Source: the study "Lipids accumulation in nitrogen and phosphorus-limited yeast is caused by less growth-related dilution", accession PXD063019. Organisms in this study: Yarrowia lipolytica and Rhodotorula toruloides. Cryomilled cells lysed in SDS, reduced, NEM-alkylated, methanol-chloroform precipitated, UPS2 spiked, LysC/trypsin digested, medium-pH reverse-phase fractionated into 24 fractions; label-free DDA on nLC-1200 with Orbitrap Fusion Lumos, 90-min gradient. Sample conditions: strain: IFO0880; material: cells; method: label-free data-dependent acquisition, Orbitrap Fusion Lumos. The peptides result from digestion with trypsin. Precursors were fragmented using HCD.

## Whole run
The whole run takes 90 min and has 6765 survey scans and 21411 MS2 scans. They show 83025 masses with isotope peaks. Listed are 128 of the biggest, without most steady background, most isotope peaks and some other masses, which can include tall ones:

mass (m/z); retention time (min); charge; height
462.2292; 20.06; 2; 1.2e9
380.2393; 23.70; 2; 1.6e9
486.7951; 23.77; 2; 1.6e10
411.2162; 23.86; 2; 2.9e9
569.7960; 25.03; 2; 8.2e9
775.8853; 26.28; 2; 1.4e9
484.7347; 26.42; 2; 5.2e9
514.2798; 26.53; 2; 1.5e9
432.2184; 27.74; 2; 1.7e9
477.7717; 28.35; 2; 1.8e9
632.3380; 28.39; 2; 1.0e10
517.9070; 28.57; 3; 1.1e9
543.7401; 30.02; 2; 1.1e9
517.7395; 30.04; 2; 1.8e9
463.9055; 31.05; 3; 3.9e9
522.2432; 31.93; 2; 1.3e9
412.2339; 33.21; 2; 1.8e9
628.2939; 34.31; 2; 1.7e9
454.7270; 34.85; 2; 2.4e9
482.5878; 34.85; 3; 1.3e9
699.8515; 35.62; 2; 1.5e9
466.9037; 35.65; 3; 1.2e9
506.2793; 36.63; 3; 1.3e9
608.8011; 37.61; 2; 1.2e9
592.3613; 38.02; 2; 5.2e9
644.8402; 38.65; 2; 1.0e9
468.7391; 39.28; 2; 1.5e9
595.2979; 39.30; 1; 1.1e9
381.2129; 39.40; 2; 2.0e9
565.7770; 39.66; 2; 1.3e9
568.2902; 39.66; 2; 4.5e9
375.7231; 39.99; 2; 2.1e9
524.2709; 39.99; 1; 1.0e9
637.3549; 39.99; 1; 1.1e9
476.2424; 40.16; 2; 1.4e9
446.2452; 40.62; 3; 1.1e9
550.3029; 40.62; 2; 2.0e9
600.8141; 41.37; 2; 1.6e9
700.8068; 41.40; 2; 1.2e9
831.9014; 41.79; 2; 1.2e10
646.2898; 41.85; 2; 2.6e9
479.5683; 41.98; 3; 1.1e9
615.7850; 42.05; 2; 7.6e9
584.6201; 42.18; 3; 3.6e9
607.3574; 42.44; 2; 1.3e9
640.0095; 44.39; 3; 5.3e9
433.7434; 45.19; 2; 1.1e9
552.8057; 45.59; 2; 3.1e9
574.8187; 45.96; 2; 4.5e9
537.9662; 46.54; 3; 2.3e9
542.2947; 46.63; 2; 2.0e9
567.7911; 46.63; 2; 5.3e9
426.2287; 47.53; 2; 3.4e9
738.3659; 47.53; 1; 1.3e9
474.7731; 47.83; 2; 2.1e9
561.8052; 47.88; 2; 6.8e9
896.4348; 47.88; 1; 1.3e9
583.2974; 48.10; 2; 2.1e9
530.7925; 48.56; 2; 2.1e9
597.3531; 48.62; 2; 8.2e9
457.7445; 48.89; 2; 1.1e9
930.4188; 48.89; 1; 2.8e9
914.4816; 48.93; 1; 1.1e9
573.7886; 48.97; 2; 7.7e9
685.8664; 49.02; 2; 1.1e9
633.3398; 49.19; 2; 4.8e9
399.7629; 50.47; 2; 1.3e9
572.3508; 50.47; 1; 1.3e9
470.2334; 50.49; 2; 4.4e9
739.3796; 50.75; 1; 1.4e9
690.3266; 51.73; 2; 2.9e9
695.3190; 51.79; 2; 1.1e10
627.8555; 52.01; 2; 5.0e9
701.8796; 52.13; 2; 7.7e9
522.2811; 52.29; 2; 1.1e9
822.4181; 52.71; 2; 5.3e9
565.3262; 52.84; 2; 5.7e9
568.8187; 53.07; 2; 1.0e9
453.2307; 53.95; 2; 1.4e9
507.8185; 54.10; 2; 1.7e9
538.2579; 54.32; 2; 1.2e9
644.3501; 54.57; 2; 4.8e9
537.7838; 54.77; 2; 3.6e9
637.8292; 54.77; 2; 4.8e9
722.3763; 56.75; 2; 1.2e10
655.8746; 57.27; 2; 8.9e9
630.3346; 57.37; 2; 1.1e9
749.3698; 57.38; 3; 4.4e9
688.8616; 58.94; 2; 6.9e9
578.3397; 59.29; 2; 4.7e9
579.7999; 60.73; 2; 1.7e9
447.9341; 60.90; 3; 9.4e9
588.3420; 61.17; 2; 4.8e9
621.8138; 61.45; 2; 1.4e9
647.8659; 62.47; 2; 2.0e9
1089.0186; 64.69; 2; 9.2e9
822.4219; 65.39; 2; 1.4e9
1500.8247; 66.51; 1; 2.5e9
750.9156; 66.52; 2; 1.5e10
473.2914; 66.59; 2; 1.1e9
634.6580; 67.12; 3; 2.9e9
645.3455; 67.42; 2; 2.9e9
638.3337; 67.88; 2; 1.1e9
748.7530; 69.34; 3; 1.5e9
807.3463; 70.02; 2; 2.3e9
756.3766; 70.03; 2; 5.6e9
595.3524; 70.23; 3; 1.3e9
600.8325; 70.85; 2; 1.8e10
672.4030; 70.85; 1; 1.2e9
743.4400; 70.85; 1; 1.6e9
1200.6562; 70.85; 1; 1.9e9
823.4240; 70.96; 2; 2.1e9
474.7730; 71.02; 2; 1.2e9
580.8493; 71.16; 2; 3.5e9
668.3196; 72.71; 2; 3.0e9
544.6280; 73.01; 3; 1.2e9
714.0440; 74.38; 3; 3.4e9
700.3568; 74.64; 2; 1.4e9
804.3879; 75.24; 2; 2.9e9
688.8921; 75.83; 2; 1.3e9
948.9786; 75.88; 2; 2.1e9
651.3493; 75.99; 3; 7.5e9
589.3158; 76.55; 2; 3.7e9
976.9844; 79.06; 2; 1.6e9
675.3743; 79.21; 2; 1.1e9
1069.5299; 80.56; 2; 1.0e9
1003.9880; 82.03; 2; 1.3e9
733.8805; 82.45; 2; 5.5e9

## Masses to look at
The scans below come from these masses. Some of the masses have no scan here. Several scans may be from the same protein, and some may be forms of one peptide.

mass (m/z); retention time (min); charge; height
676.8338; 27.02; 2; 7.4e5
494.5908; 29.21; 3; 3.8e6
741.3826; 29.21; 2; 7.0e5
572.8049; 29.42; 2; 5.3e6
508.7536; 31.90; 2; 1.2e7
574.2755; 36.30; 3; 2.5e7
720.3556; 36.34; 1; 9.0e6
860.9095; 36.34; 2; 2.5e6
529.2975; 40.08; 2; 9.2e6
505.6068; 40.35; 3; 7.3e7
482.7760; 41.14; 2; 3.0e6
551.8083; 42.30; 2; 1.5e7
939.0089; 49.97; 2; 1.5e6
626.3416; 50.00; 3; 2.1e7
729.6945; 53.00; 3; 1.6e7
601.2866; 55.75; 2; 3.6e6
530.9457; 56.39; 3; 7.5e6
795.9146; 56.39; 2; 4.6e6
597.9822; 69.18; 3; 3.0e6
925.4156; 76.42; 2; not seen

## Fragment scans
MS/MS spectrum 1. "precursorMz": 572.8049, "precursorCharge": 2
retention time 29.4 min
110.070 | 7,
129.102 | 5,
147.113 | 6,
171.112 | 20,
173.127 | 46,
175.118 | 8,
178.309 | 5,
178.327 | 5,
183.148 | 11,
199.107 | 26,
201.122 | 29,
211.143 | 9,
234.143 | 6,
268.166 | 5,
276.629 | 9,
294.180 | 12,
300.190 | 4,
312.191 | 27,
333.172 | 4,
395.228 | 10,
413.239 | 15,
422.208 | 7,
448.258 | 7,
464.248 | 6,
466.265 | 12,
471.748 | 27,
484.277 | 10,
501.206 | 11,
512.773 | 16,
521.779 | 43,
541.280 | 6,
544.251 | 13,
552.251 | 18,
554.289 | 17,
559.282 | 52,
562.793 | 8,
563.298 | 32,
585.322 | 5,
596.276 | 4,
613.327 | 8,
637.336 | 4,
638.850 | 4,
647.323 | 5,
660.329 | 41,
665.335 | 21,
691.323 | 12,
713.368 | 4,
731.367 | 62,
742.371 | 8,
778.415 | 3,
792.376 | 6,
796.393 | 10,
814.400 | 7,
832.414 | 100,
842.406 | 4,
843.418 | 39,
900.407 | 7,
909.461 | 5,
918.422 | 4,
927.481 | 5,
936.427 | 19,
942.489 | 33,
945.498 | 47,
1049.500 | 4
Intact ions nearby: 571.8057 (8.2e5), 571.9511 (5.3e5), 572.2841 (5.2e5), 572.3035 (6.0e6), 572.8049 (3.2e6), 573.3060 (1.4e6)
Ion assignments:
175.12	y1
559.28	y5
660.33	y6
731.37	y7
832.41	y8
945.50	y9
521.78	y10^2
199.11	b2
312.19	b3
413.24	b4
484.28	b5
585.32	b6
814.40	y8-H2O
927.48	y9-H2O
464.25	y9-H2O^2
512.77	y10-H2O^2
294.18	b3-H2O
395.23	b4-H2O
466.27	b5-H2O
171.11	a2
563.30	precursor-H2O^2
183.15	internal-PL-CO
211.14	internal-PL
Peptide candidates:
1) TPLTATPSAER with an M+1 precursor, 99%
Protein: Nucleolus and neural progenitor protein-like N-terminal domain-containing protein (FGENESH: predicted gene_2.120, A0A0K3C997)

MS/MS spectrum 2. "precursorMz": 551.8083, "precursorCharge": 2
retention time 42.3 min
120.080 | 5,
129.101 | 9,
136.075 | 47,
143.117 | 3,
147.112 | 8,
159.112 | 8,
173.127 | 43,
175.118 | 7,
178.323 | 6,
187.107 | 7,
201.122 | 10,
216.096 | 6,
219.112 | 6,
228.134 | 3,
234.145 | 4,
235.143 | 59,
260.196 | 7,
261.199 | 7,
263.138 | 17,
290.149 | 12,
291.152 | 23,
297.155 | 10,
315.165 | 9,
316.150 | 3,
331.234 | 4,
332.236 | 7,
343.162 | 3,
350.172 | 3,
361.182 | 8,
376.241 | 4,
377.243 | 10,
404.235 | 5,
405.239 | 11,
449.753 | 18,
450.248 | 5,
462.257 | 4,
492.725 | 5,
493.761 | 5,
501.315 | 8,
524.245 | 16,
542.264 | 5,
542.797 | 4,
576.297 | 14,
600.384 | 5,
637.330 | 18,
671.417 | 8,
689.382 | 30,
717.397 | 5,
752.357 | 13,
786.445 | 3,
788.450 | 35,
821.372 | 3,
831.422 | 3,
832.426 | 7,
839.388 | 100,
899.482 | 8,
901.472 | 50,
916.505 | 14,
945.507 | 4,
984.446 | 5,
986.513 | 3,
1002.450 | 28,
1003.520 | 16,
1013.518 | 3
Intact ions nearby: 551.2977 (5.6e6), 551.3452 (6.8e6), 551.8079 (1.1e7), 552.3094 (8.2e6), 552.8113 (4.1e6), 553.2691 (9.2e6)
Ion assignments:
147.11	y1
234.15	y2
462.26	y4
576.30	y5
689.38	y6
788.45	y7
916.51	y8
187.11	b2
315.17	b3
129.10	y1-H2O
899.48	y8-NH3
449.75	y8-H2O^2
450.25	y8-NH3^2
986.51	y9-NH3
493.76	y9-NH3^2
297.16	b3-H2O
159.11	a2
542.80	precursor-H2O^2
316.15	internal-DLS
343.16	internal-LND
Peptide candidates:
1) VSQVLNDLSK, 99%
Protein: Uncharacterized protein (AAT19DRAFT_14566, A0A2T0A883)

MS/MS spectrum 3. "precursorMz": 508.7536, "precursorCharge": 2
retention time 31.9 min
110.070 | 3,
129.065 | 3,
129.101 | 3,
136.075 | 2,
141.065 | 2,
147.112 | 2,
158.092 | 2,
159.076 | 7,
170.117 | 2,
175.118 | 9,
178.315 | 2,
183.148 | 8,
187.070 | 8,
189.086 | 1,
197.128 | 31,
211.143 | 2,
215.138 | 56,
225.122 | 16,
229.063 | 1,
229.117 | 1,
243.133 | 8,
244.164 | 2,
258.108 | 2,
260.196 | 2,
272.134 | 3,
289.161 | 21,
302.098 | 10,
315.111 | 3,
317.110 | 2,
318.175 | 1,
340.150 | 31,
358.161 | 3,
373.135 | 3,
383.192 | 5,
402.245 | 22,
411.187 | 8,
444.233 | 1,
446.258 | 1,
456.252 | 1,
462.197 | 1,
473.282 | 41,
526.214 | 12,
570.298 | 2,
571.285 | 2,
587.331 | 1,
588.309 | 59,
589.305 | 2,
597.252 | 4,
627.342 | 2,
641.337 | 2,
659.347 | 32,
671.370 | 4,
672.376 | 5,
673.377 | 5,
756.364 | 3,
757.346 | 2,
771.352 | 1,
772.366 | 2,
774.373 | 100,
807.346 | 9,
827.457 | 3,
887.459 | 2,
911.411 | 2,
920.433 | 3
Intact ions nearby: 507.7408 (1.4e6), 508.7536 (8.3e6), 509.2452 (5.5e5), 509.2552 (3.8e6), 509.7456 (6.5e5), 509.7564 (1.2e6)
Ion assignments:
175.12	y1
289.16	y2
402.25	y3
473.28	y4
588.31	y5
659.35	y6
774.37	y7
887.46	y8
444.23	y8^2
243.13	b2
358.16	b3
158.09	y1-NH3
272.13	y2-NH3
456.25	y4-NH3
570.30	y5-H2O
571.29	y5-NH3
641.34	y6-H2O
756.36	y7-H2O
757.35	y7-NH3
225.12	b2-H2O
340.15	b3-H2O
411.19	b4-H2O
526.21	b5-H2O
597.25	b6-H2O
215.14	a2
159.08	internal-DA-CO
187.07	internal-DA
229.12	internal-ID
258.11	internal-ADA
302.10	internal-DAD
373.14	internal-DADA
Peptide candidates:
1) EIDADAINR, 99%
Protein: FACT complex subunit (AAT19DRAFT_13541, A0A2T0ABX2)

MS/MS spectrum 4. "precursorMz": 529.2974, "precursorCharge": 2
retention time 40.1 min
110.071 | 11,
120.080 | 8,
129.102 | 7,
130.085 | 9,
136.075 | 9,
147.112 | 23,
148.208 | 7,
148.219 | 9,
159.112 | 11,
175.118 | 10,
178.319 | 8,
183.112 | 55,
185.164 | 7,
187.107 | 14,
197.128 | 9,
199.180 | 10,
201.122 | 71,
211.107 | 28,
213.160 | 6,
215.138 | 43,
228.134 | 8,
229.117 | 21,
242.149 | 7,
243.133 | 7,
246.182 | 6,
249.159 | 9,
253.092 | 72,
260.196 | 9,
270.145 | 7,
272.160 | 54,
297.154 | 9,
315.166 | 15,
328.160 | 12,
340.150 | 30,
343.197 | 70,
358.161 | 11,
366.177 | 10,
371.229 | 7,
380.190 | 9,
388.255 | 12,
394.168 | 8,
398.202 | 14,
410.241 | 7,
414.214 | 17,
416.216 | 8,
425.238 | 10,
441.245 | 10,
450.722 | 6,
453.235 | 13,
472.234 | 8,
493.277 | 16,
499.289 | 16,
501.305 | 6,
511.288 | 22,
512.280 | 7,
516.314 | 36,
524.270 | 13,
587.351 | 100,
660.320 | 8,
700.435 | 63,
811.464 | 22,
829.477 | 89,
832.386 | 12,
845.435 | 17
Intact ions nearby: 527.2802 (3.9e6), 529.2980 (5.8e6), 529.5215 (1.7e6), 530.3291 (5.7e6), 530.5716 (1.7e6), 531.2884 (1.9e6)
Ion assignments:
147.11	y1
260.20	y2
388.26	y3
516.31	y4
587.35	y5
700.44	y6
829.48	y7
229.12	b2
358.16	b3
129.10	y1-H2O
130.09	y1-NH3
371.23	y3-NH3
499.29	y4-NH3
811.46	y7-H2O
211.11	b2-H2O
340.15	b3-H2O
453.24	b4-H2O
524.27	b5-H2O
201.12	a2
215.14	internal-EL-CO
242.15	internal-QI
243.13	internal-EL
328.16	internal-AQQ
441.25	internal-LAQQ
Peptide candidates:
1) EVELAQQIK, 99%
Protein: Cell wall surface anchored protein (AAT19DRAFT_10562, A0A2S9ZZ42)

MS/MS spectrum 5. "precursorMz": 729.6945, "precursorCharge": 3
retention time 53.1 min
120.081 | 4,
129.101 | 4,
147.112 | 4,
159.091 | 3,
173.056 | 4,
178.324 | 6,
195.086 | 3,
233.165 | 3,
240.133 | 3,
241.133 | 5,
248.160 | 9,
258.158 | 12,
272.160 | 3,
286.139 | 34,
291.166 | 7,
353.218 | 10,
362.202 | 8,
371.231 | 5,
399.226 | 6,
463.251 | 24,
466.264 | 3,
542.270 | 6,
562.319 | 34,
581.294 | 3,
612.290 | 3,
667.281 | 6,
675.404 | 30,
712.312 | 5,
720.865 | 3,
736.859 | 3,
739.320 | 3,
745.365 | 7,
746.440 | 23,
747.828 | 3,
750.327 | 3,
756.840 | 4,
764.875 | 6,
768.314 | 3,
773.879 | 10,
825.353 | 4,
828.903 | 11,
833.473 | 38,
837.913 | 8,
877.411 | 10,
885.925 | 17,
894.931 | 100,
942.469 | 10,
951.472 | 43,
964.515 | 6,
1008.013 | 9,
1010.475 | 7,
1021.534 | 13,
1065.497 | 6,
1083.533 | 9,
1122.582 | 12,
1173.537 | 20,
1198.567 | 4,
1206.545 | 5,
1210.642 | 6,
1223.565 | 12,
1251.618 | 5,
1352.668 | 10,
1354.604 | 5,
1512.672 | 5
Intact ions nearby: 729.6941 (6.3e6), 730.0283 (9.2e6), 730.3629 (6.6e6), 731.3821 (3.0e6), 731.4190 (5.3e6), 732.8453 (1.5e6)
Ion assignments:
147.11	y1
291.17	y3
362.20	y4
463.25	y5
562.32	y6
675.40	y7
746.44	y8
833.47	y9
964.52	y10
1021.53	y11
1122.58	y12
1251.62	y13
1352.67	y14
745.37	y15^2
773.88	y16^2
837.91	y17^2
894.93	y18^2
951.47	y19^2
1008.01	y20^2
173.06	b2
286.14	b3
399.23	b4
1065.50	b10
1223.57	b12
612.29	b12^2
1354.60	b13
1512.67	b15
756.84	b15^2
129.10	y1-H2O
736.86	y15-NH3^2
764.88	y16-H2O^2
828.90	y17-H2O^2
885.93	y18-H2O^2
942.47	y19-H2O^2
1206.55	b12-NH3
712.31	b14-H2O^2
747.83	b15-H2O^2
371.23	a4
195.09	internal-GH
272.16	internal-SAI
Peptide candidates:
1) GDLINQGHTETGMSAIVTAGSK, 99%
Protein: RRM domain-containing protein (FGENESH: predicted gene_2.77, A0A0K3C8T3)

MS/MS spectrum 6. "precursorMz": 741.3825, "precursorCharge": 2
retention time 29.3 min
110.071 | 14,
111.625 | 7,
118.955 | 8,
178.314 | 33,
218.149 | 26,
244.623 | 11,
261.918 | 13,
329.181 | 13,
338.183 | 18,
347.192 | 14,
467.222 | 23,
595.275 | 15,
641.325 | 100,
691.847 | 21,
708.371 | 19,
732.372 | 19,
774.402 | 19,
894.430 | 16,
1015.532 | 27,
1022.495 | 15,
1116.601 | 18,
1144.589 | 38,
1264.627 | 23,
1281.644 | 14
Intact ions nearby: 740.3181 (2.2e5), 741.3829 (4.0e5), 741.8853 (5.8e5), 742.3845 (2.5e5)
Ion assignments:
218.15	y2
347.19	y3
774.40	y7
1015.53	y9
1144.59	y10
1281.64	y11
641.33	y11^2
691.85	y12^2
338.18	b3
467.22	b4
595.28	b5
708.37	b6
894.43	b8
1022.50	b9
1264.63	b11
329.18	y3-H2O
732.37	precursor-H2O^2
110.07	H immonium
Peptide candidates:
1) VTHEQLGEQIEAK, 99%
Protein: FACT complex subunit (AAT19DRAFT_13541, A0A2T0ABX2)

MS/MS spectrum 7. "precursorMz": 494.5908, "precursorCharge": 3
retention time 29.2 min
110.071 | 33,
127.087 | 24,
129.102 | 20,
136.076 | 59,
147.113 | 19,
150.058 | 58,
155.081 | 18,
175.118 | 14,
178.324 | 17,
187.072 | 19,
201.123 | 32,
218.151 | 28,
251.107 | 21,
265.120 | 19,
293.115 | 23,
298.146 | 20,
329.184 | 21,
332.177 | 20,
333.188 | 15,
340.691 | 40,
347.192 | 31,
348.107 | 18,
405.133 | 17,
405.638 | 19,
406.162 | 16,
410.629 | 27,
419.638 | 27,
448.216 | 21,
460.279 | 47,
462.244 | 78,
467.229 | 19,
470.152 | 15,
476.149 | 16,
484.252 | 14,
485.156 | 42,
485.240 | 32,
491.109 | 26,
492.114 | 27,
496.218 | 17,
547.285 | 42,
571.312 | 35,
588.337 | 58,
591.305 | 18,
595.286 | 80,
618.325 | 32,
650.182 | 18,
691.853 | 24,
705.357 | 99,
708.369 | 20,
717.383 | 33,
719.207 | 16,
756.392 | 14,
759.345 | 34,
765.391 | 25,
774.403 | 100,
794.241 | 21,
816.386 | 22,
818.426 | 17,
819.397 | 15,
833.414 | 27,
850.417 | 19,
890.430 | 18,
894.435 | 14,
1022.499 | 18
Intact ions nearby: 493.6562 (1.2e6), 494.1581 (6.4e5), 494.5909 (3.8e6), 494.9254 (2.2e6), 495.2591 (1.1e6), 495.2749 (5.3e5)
Same neutral mass as scan 6, at another charge and at about the same time. The peaks in common include scan 6's b5, b6, b8, b9, y2, y3, y7 and y12^2.
Ion assignments:
147.11	y1
218.15	y2
347.19	y3
460.28	y4
588.34	y5
717.38	y6
774.40	y7
691.85	y12^2
201.12	b2
467.23	b4
595.29	b5
298.15	b5^2
708.37	b6
765.39	b7
894.44	b8
1022.50	b9
129.10	y1-H2O
329.18	y3-H2O
571.31	y5-NH3
756.39	y7-H2O
496.22	internal-THEQ
110.07	H immonium
Peptide candidates:
1) VTHEQLGEQIEAK, 99%
Protein: FACT complex subunit (AAT19DRAFT_13541, A0A2T0ABX2)

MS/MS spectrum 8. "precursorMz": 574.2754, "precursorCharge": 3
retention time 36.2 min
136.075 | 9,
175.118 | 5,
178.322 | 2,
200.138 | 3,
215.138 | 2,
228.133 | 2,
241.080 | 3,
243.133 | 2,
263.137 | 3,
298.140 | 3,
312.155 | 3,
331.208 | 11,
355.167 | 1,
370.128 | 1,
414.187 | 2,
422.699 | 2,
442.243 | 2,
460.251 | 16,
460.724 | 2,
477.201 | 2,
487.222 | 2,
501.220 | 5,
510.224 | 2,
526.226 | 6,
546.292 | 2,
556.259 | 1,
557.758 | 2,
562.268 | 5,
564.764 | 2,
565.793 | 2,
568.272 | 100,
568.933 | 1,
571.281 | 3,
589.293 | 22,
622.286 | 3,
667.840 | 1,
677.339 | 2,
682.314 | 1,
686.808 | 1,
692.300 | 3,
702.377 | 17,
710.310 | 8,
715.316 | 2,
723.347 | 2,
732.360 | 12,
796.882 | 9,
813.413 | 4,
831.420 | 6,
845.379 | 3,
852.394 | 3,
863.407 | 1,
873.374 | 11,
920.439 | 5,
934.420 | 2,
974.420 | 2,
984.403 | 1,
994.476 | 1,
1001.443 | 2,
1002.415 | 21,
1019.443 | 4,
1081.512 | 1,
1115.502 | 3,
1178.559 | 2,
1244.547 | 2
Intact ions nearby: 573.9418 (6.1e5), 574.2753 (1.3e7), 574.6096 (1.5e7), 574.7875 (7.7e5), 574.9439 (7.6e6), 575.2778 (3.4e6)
Ion assignments:
175.12	y1
331.21	y3
460.25	y4
589.29	y5
702.38	y6
831.42	y7
994.48	y8
1081.51	y9
1178.56	y10
667.84	y11^2
732.36	y12^2
796.88	y13^2
1019.44	b8
510.22	b8^2
442.24	y4-H2O
571.28	y5-H2O
813.41	y7-H2O
723.35	y12-H2O^2
241.08	b2-NH3
370.13	b3-NH3
526.23	b4-NH3
622.29	b5-H2O
710.31	b6-NH3
355.17	b6-H2O^2
873.37	b7-NH3
1001.44	b8-H2O
1002.42	b8-NH3
501.22	b8-H2O^2
1115.50	b9-NH3
557.76	b9-H2O^2
1244.55	b10-NH3
686.81	b11-H2O^2
715.32	b12-H2O^2
568.27	precursor-H2O^3
215.14	internal-EL-CO
243.13	internal-EL
136.08	Y immonium
Peptide candidates:
1) QEERPSYELEEGVR, 99%
Protein: BY PROTMAP: gi|472587357|gb|EMS24856.1| phosphoglycerate mutase [Rhodosporidium toruloides NP11] gi|647401286|emb|CDR47414.1| RHTO0S14e03422g1_1 [Rhodosporidium toruloides] (FGENESH: predicted gene_2.641, A0A0K3CEI9)

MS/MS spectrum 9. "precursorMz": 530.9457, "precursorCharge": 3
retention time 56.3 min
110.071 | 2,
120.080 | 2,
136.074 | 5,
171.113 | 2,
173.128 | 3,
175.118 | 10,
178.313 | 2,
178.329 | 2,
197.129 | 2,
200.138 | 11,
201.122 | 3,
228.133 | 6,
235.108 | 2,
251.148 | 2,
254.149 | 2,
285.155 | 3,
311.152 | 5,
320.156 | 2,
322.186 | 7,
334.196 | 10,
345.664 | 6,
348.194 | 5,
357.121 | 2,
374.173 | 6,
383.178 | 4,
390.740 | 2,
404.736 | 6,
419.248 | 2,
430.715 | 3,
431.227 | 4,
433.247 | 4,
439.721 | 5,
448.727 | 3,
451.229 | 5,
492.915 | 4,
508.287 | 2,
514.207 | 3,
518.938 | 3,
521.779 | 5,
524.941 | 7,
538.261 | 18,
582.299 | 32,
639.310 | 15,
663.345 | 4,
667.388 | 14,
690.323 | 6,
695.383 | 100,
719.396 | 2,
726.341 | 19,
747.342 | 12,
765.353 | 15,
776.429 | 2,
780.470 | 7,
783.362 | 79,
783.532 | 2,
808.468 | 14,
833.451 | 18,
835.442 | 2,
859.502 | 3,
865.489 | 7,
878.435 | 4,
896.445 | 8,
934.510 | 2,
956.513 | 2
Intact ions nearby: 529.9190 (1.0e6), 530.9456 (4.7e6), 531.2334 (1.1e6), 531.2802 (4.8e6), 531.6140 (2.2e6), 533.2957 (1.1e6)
Ion assignments:
175.12	y1
322.19	y2
451.23	y3
538.26	y4
639.31	y5
320.16	y5^2
726.34	y6
783.36	y7
896.45	y8
448.73	y8^2
582.30	b6
695.38	b7
348.19	b7^2
808.47	b8
404.74	b8^2
865.49	b9
433.25	b9^2
311.15	y5-H2O^2
765.35	y7-H2O
383.18	y7-H2O^2
878.44	y8-H2O
439.72	y8-H2O^2
934.51	b10-H2O
667.39	a7
780.47	a8
524.94	precursor-H2O^3
171.11	internal-GL
197.13	internal-PV
228.13	internal-GGL
254.15	internal-PVG
120.08	F immonium
Peptide candidates:
1) DRPVGGLLGSTSEFR, 99%
Protein: BY PROTMAP: gi|472583503|gb|EMS21136.1| protein of RNA polymerase III Rpc4 family [Rhodosporidium toruloides NP11] gi|647396866|emb|CDR39503.1| RHTO0S04e05820g1_1 [Rhodosporidium toruloides] (FGENESH: predicted gene_1.243, A0A0K3C6W0)

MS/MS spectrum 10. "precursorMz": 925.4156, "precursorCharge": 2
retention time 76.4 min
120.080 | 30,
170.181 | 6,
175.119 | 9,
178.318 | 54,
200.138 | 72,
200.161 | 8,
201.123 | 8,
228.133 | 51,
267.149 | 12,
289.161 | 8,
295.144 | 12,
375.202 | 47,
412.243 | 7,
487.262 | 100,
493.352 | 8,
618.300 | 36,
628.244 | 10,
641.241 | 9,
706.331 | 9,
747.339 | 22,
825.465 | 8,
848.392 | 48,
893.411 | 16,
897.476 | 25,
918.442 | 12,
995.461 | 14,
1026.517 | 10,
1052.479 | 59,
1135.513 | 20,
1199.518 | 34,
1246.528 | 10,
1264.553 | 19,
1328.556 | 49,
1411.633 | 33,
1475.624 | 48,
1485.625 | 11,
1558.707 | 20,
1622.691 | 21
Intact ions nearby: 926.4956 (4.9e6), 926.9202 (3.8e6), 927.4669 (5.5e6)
Ion assignments:
175.12	y1
289.16	y2
487.26	y4
618.30	y5
747.34	y6
848.39	y7
995.46	y8
1052.48	y9
1199.52	y10
1328.56	y11
1475.62	y12
1622.69	y13
228.13	b2
375.20	b3
1135.51	y10-CH4SO
1264.55	y11-CH4SO
1411.63	y12-CH4SO
200.14	a2
893.41	precursor-CH4SO^2
267.15	internal-FF-CO
295.14	internal-FF
120.08	F immonium
Peptide candidates:
1) NIFFEM[Oxidation]GFTEMPTNR, 99%
Protein: phenylalanine--tRNA ligase (FGENESH: predicted gene_2.491, A0A0K3CE56)

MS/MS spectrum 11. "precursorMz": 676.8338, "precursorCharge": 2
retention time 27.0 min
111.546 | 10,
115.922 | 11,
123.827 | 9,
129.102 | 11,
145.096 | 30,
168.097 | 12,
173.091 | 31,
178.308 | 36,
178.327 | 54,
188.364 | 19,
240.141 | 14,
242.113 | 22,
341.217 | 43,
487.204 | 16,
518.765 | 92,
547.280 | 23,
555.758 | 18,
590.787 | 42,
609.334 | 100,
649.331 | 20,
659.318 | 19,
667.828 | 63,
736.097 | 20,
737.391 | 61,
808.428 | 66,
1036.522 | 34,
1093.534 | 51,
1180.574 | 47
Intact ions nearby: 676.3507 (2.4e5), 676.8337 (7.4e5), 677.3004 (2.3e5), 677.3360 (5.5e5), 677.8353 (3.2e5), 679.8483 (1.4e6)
Ion assignments:
341.22	y3
609.33	y7
737.39	y8
808.43	y9
1036.52	y11
518.77	y11^2
1093.53	y12
547.28	y12^2
1180.57	y13
590.79	y13^2
173.09	b2
129.10	y1-H2O
242.11	b3-H2O
145.10	a2
667.83	precursor-H2O^2
Peptide candidates:
1) TASGPMAQGPGGPPK, 99%
Protein: BY PROTMAP: gi|472583503|gb|EMS21136.1| protein of RNA polymerase III Rpc4 family [Rhodosporidium toruloides NP11] gi|647396866|emb|CDR39503.1| RHTO0S04e05820g1_1 [Rhodosporidium toruloides] (FGENESH: predicted gene_1.243, A0A0K3C6W0)

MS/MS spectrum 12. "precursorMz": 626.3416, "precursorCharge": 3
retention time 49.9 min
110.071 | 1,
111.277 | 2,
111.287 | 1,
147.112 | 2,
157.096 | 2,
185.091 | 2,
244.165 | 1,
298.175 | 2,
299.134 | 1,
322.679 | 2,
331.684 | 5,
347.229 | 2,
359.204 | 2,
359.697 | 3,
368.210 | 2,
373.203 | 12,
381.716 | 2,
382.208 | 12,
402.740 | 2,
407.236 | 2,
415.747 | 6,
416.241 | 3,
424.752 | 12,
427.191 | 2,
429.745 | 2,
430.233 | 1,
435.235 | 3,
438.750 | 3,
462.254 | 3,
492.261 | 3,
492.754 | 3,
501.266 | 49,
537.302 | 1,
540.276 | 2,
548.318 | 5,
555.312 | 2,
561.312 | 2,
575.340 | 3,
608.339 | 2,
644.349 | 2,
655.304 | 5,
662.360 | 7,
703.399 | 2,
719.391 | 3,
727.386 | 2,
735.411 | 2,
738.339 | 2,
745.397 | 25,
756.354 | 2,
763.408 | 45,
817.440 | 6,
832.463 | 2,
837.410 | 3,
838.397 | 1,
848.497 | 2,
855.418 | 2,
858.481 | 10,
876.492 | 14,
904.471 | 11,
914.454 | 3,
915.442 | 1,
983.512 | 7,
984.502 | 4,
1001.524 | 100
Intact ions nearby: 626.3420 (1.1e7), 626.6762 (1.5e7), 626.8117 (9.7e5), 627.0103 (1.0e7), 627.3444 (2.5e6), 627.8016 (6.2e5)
Ion assignments:
147.11	y1
347.23	y3
462.25	y4
575.34	y5
703.40	y6
817.44	y7
904.47	y8
1001.52	y9
501.27	y9^2
298.18	b3
435.24	b4
548.32	b5
662.36	b6
331.68	b6^2
763.41	b7
382.21	b7^2
876.49	b8
438.75	b8^2
983.51	y9-H2O
984.50	y9-NH3
492.26	y9-H2O^2
492.75	y9-NH3^2
644.35	b6-H2O
322.68	b6-H2O^2
745.40	b7-H2O
373.20	b7-H2O^2
858.48	b8-H2O
429.75	b8-H2O^2
430.23	b8-NH3^2
735.41	a7
848.50	a8
157.10	internal-PS-CO
185.09	internal-PS
299.13	internal-PSN
427.19	internal-PSNQ
540.28	internal-PSNQL
561.31	internal-PVHIN
655.30	internal-PSNQLD
110.07	H immonium
Peptide candidates:
1) TPVHINTIPSNQLDTVK, 99%
Protein: FACT complex subunit (AAT19DRAFT_13541, A0A2T0ABX2)

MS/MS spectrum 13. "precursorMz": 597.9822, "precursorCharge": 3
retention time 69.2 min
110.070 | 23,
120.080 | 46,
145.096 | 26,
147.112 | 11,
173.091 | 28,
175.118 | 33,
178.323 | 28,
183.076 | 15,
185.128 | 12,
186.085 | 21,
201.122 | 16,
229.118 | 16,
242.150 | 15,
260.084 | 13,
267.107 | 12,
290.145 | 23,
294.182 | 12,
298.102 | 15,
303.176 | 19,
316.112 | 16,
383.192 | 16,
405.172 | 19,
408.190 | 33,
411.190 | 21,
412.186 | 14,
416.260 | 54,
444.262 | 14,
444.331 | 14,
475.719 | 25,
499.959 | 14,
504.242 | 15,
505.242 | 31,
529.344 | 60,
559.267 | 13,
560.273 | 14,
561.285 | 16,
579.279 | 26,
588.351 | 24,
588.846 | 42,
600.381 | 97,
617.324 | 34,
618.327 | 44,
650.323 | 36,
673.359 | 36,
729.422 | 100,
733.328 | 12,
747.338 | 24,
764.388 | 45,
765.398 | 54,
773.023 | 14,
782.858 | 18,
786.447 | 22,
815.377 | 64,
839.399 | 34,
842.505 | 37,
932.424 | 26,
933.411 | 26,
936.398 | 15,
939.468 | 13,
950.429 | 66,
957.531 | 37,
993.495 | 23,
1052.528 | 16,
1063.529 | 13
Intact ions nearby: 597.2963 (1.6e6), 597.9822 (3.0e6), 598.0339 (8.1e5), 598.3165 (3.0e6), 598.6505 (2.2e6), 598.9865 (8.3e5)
Ion assignments:
175.12	y1
303.18	y2
416.26	y3
529.34	y4
600.38	y5
729.42	y6
842.51	y7
957.53	y8
290.15	b5^2
650.32	b6
950.43	b9
475.72	b9^2
747.34	b7-NH3
932.42	b9-H2O
933.41	b9-NH3
185.13	internal-LA
186.09	internal-AN
201.12	internal-DL-CO
229.12	internal-DL
242.15	internal-LQ
110.07	H immonium
Peptide candidates:
1) QHAELANADLEALLQR, 99%
Protein: Cell wall surface anchored protein (AAT19DRAFT_10562, A0A2S9ZZ42)

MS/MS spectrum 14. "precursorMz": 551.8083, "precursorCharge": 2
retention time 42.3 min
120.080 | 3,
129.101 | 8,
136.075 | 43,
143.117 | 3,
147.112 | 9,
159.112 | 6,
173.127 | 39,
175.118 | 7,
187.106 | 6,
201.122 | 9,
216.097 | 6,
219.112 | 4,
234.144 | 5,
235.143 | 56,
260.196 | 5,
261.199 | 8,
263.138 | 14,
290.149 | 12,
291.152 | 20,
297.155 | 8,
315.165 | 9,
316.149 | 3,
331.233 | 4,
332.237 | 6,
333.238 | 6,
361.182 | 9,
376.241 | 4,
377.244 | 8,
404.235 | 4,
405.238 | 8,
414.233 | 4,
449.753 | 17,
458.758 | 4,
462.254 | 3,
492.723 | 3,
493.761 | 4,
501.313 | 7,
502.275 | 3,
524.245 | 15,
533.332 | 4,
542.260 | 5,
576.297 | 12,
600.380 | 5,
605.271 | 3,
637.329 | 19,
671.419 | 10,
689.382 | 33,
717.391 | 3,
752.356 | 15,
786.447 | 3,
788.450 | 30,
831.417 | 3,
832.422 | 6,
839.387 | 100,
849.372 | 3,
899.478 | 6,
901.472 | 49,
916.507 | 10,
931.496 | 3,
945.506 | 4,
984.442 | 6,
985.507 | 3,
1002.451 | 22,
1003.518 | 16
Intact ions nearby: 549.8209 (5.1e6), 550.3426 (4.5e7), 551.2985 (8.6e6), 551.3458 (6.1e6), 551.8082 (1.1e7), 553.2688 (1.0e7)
The same precursor as scan 2 and at about the same time. Shared peaks include scan 2's b3, y1, y2, y4, y5, y6, y7 and y8.
Ion assignments:
147.11	y1
234.14	y2
462.25	y4
576.30	y5
689.38	y6
788.45	y7
916.51	y8
458.76	y8^2
502.28	y9^2
187.11	b2
315.17	b3
414.23	b4
129.10	y1-H2O
899.48	y8-NH3
449.75	y8-H2O^2
493.76	y9-NH3^2
297.16	b3-H2O
159.11	a2
316.15	internal-DLS
Peptide candidates:
1) VSQVLNDLSK, 99%
Protein: Uncharacterized protein (AAT19DRAFT_14566, A0A2T0A883)

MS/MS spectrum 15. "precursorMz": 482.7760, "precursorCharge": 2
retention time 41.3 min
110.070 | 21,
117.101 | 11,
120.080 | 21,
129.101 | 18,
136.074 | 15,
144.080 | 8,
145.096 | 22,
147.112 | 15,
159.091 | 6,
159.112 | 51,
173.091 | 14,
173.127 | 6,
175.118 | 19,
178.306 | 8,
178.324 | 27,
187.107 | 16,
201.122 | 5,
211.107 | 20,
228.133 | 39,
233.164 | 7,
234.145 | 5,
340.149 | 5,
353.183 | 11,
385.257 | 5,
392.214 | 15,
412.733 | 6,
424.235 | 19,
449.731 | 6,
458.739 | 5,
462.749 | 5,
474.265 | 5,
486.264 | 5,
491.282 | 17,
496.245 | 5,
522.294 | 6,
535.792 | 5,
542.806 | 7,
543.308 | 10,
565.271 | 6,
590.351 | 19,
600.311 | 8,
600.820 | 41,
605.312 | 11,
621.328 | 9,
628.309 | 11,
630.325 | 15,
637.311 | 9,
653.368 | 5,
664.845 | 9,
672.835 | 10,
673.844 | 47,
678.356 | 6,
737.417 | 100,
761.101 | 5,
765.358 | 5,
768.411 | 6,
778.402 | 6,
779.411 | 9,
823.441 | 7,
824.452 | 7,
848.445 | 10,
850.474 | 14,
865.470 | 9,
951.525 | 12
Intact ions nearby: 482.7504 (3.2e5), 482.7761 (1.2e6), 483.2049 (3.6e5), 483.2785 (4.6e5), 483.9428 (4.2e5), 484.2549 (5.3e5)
Ion assignments:
147.11	y1
234.15	y2
392.21	y4
491.28	y5
590.35	y6
737.42	y7
865.47	y8
228.13	b2
474.27	b4
129.10	y1-H2O
848.45	y8-NH3
424.24	y8-H2O^2
211.11	b2-NH3
120.08	F immonium
Peptide candidates:
1) VQFVVSASK, 99%
Protein: FACT complex subunit (AAT19DRAFT_13541, A0A2T0ABX2)

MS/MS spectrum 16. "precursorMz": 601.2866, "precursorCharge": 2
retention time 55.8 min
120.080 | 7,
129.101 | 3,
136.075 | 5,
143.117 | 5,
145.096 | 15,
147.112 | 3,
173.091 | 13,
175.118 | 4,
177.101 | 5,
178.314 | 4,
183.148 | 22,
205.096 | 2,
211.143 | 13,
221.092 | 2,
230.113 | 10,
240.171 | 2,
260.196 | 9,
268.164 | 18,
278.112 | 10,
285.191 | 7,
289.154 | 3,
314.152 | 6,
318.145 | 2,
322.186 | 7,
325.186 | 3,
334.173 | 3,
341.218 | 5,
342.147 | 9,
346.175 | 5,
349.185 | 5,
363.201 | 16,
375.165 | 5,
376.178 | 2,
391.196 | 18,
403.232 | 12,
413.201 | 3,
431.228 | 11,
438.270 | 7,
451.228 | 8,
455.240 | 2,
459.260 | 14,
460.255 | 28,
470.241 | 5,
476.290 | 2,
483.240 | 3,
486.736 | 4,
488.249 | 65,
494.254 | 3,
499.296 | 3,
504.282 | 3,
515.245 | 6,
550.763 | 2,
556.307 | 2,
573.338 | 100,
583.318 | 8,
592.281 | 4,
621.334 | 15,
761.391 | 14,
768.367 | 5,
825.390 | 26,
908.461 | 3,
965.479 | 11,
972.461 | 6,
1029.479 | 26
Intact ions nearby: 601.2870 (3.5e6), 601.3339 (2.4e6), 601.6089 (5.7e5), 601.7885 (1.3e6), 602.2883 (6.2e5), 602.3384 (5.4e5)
Ion assignments:
175.12	y1
322.19	y2
451.23	y3
621.33	y5
768.37	y6
825.39	y7
413.20	y7^2
972.46	y8
486.74	y8^2
1029.48	y9
515.25	y9^2
550.76	y10^2
173.09	b2
230.11	b3
376.18	y6-NH3^2
761.39	y7-CH4SO
908.46	y8-CH4SO
965.48	y9-CH4SO
483.24	y9-CH4SO^2
145.10	a2
592.28	precursor-H2O^2
318.15	internal-M[Oxidation]GL
120.08	F immonium
Peptide candidates:
1) TAGFGM[Oxidation]GLEFR, 50%
2) TAGFGM[Oxidation]GIEFR, 50%
Protein: FACT complex subunit (AAT19DRAFT_13541, A0A2T0ABX2)

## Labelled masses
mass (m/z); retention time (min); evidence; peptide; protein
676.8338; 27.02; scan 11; TASGPMAQGPGGPPK; BY PROTMAP: gi|472583503|gb|EMS21136.1| protein of RNA polymerase III Rpc4 family [Rhodosporidium toruloides NP11] gi|647396866|emb|CDR39503.1| RHTO0S04e05820g1_1 [Rhodosporidium toruloides] (A0A0K3C6W0)
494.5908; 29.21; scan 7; VTHEQLGEQIEAK; FACT complex subunit (A0A2T0ABX2)
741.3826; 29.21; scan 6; VTHEQLGEQIEAK; FACT complex subunit (A0A2T0ABX2)
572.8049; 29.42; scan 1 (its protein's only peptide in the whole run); TPLTATPSAER with an M+1 precursor; Nucleolus and neural progenitor protein-like N-terminal domain-containing protein (A0A0K3C997) (rests on one peptide)
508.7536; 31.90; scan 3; EIDADAINR; FACT complex subunit (A0A2T0ABX2)
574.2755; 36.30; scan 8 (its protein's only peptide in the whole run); QEERPSYELEEGVR; BY PROTMAP: gi|472587357|gb|EMS24856.1| phosphoglycerate mutase [Rhodosporidium toruloides NP11] gi|647401286|emb|CDR47414.1| RHTO0S14e03422g1_1 [Rhodosporidium toruloides] (A0A0K3CEI9) (rests on one peptide)
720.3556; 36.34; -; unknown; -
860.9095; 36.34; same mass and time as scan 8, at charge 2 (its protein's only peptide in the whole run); QEERPSYELEEGVR; BY PROTMAP: gi|472587357|gb|EMS24856.1| phosphoglycerate mutase [Rhodosporidium toruloides NP11] gi|647401286|emb|CDR47414.1| RHTO0S14e03422g1_1 [Rhodosporidium toruloides] (A0A0K3CEI9) (rests on one peptide)
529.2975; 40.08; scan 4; EVELAQQIK; Cell wall surface anchored protein (A0A2S9ZZ42)
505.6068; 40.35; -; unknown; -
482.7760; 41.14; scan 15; VQFVVSASK; FACT complex subunit (A0A2T0ABX2)
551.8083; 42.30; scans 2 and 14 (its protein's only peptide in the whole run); VSQVLNDLSK; Uncharacterized protein (A0A2T0A883) (rests on one peptide)
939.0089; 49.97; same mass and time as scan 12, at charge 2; TPVHINTIPSNQLDTVK; FACT complex subunit (A0A2T0ABX2)
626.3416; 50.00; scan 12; TPVHINTIPSNQLDTVK; FACT complex subunit (A0A2T0ABX2)
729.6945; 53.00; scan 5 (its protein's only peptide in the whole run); GDLINQGHTETGMSAIVTAGSK; RRM domain-containing protein (A0A0K3C8T3) (rests on one peptide)
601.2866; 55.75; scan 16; TAGFGM[Oxidation]GLEFR (I or L uncertain); FACT complex subunit (A0A2T0ABX2)
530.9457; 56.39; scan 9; DRPVGGLLGSTSEFR; BY PROTMAP: gi|472583503|gb|EMS21136.1| protein of RNA polymerase III Rpc4 family [Rhodosporidium toruloides NP11] gi|647396866|emb|CDR39503.1| RHTO0S04e05820g1_1 [Rhodosporidium toruloides] (A0A0K3C6W0)
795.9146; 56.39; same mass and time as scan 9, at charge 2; DRPVGGLLGSTSEFR; BY PROTMAP: gi|472583503|gb|EMS21136.1| protein of RNA polymerase III Rpc4 family [Rhodosporidium toruloides NP11] gi|647396866|emb|CDR39503.1| RHTO0S04e05820g1_1 [Rhodosporidium toruloides] (A0A0K3C6W0)
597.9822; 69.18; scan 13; QHAELANADLEALLQR; Cell wall surface anchored protein (A0A2S9ZZ42)
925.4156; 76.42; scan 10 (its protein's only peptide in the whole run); NIFFEM[Oxidation]GFTEMPTNR; phenylalanine--tRNA ligase (A0A0K3CE56) (rests on one peptide)

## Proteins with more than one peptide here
- Scans 3, 6, 7, 12, 15 and 16: 5 peptides of FACT complex subunit (AAT19DRAFT_13541, A0A2T0ABX2). These scans cover residues 59-67, 196-208, 337-347, 456-464 and 854-870 of its 1009 residues.
- Scans 4 and 13: 2 peptides of Cell wall surface anchored protein (AAT19DRAFT_10562, A0A2S9ZZ42). These scans cover residues 1129-1144 and 1191-1199 of its 1504 residues.
- Scans 9 and 11: 2 peptides of BY PROTMAP: gi|472583503|gb|EMS21136.1| protein of RNA polymerase III Rpc4 family [Rhodosporidium toruloides NP11] gi|647396866|emb|CDR39503.1| RHTO0S04e05820g1_1 [Rhodosporidium toruloides] (FGENESH: predicted gene_1.243, A0A0K3C6W0). These scans cover residues 125-139 and 197-211 of its 610 residues.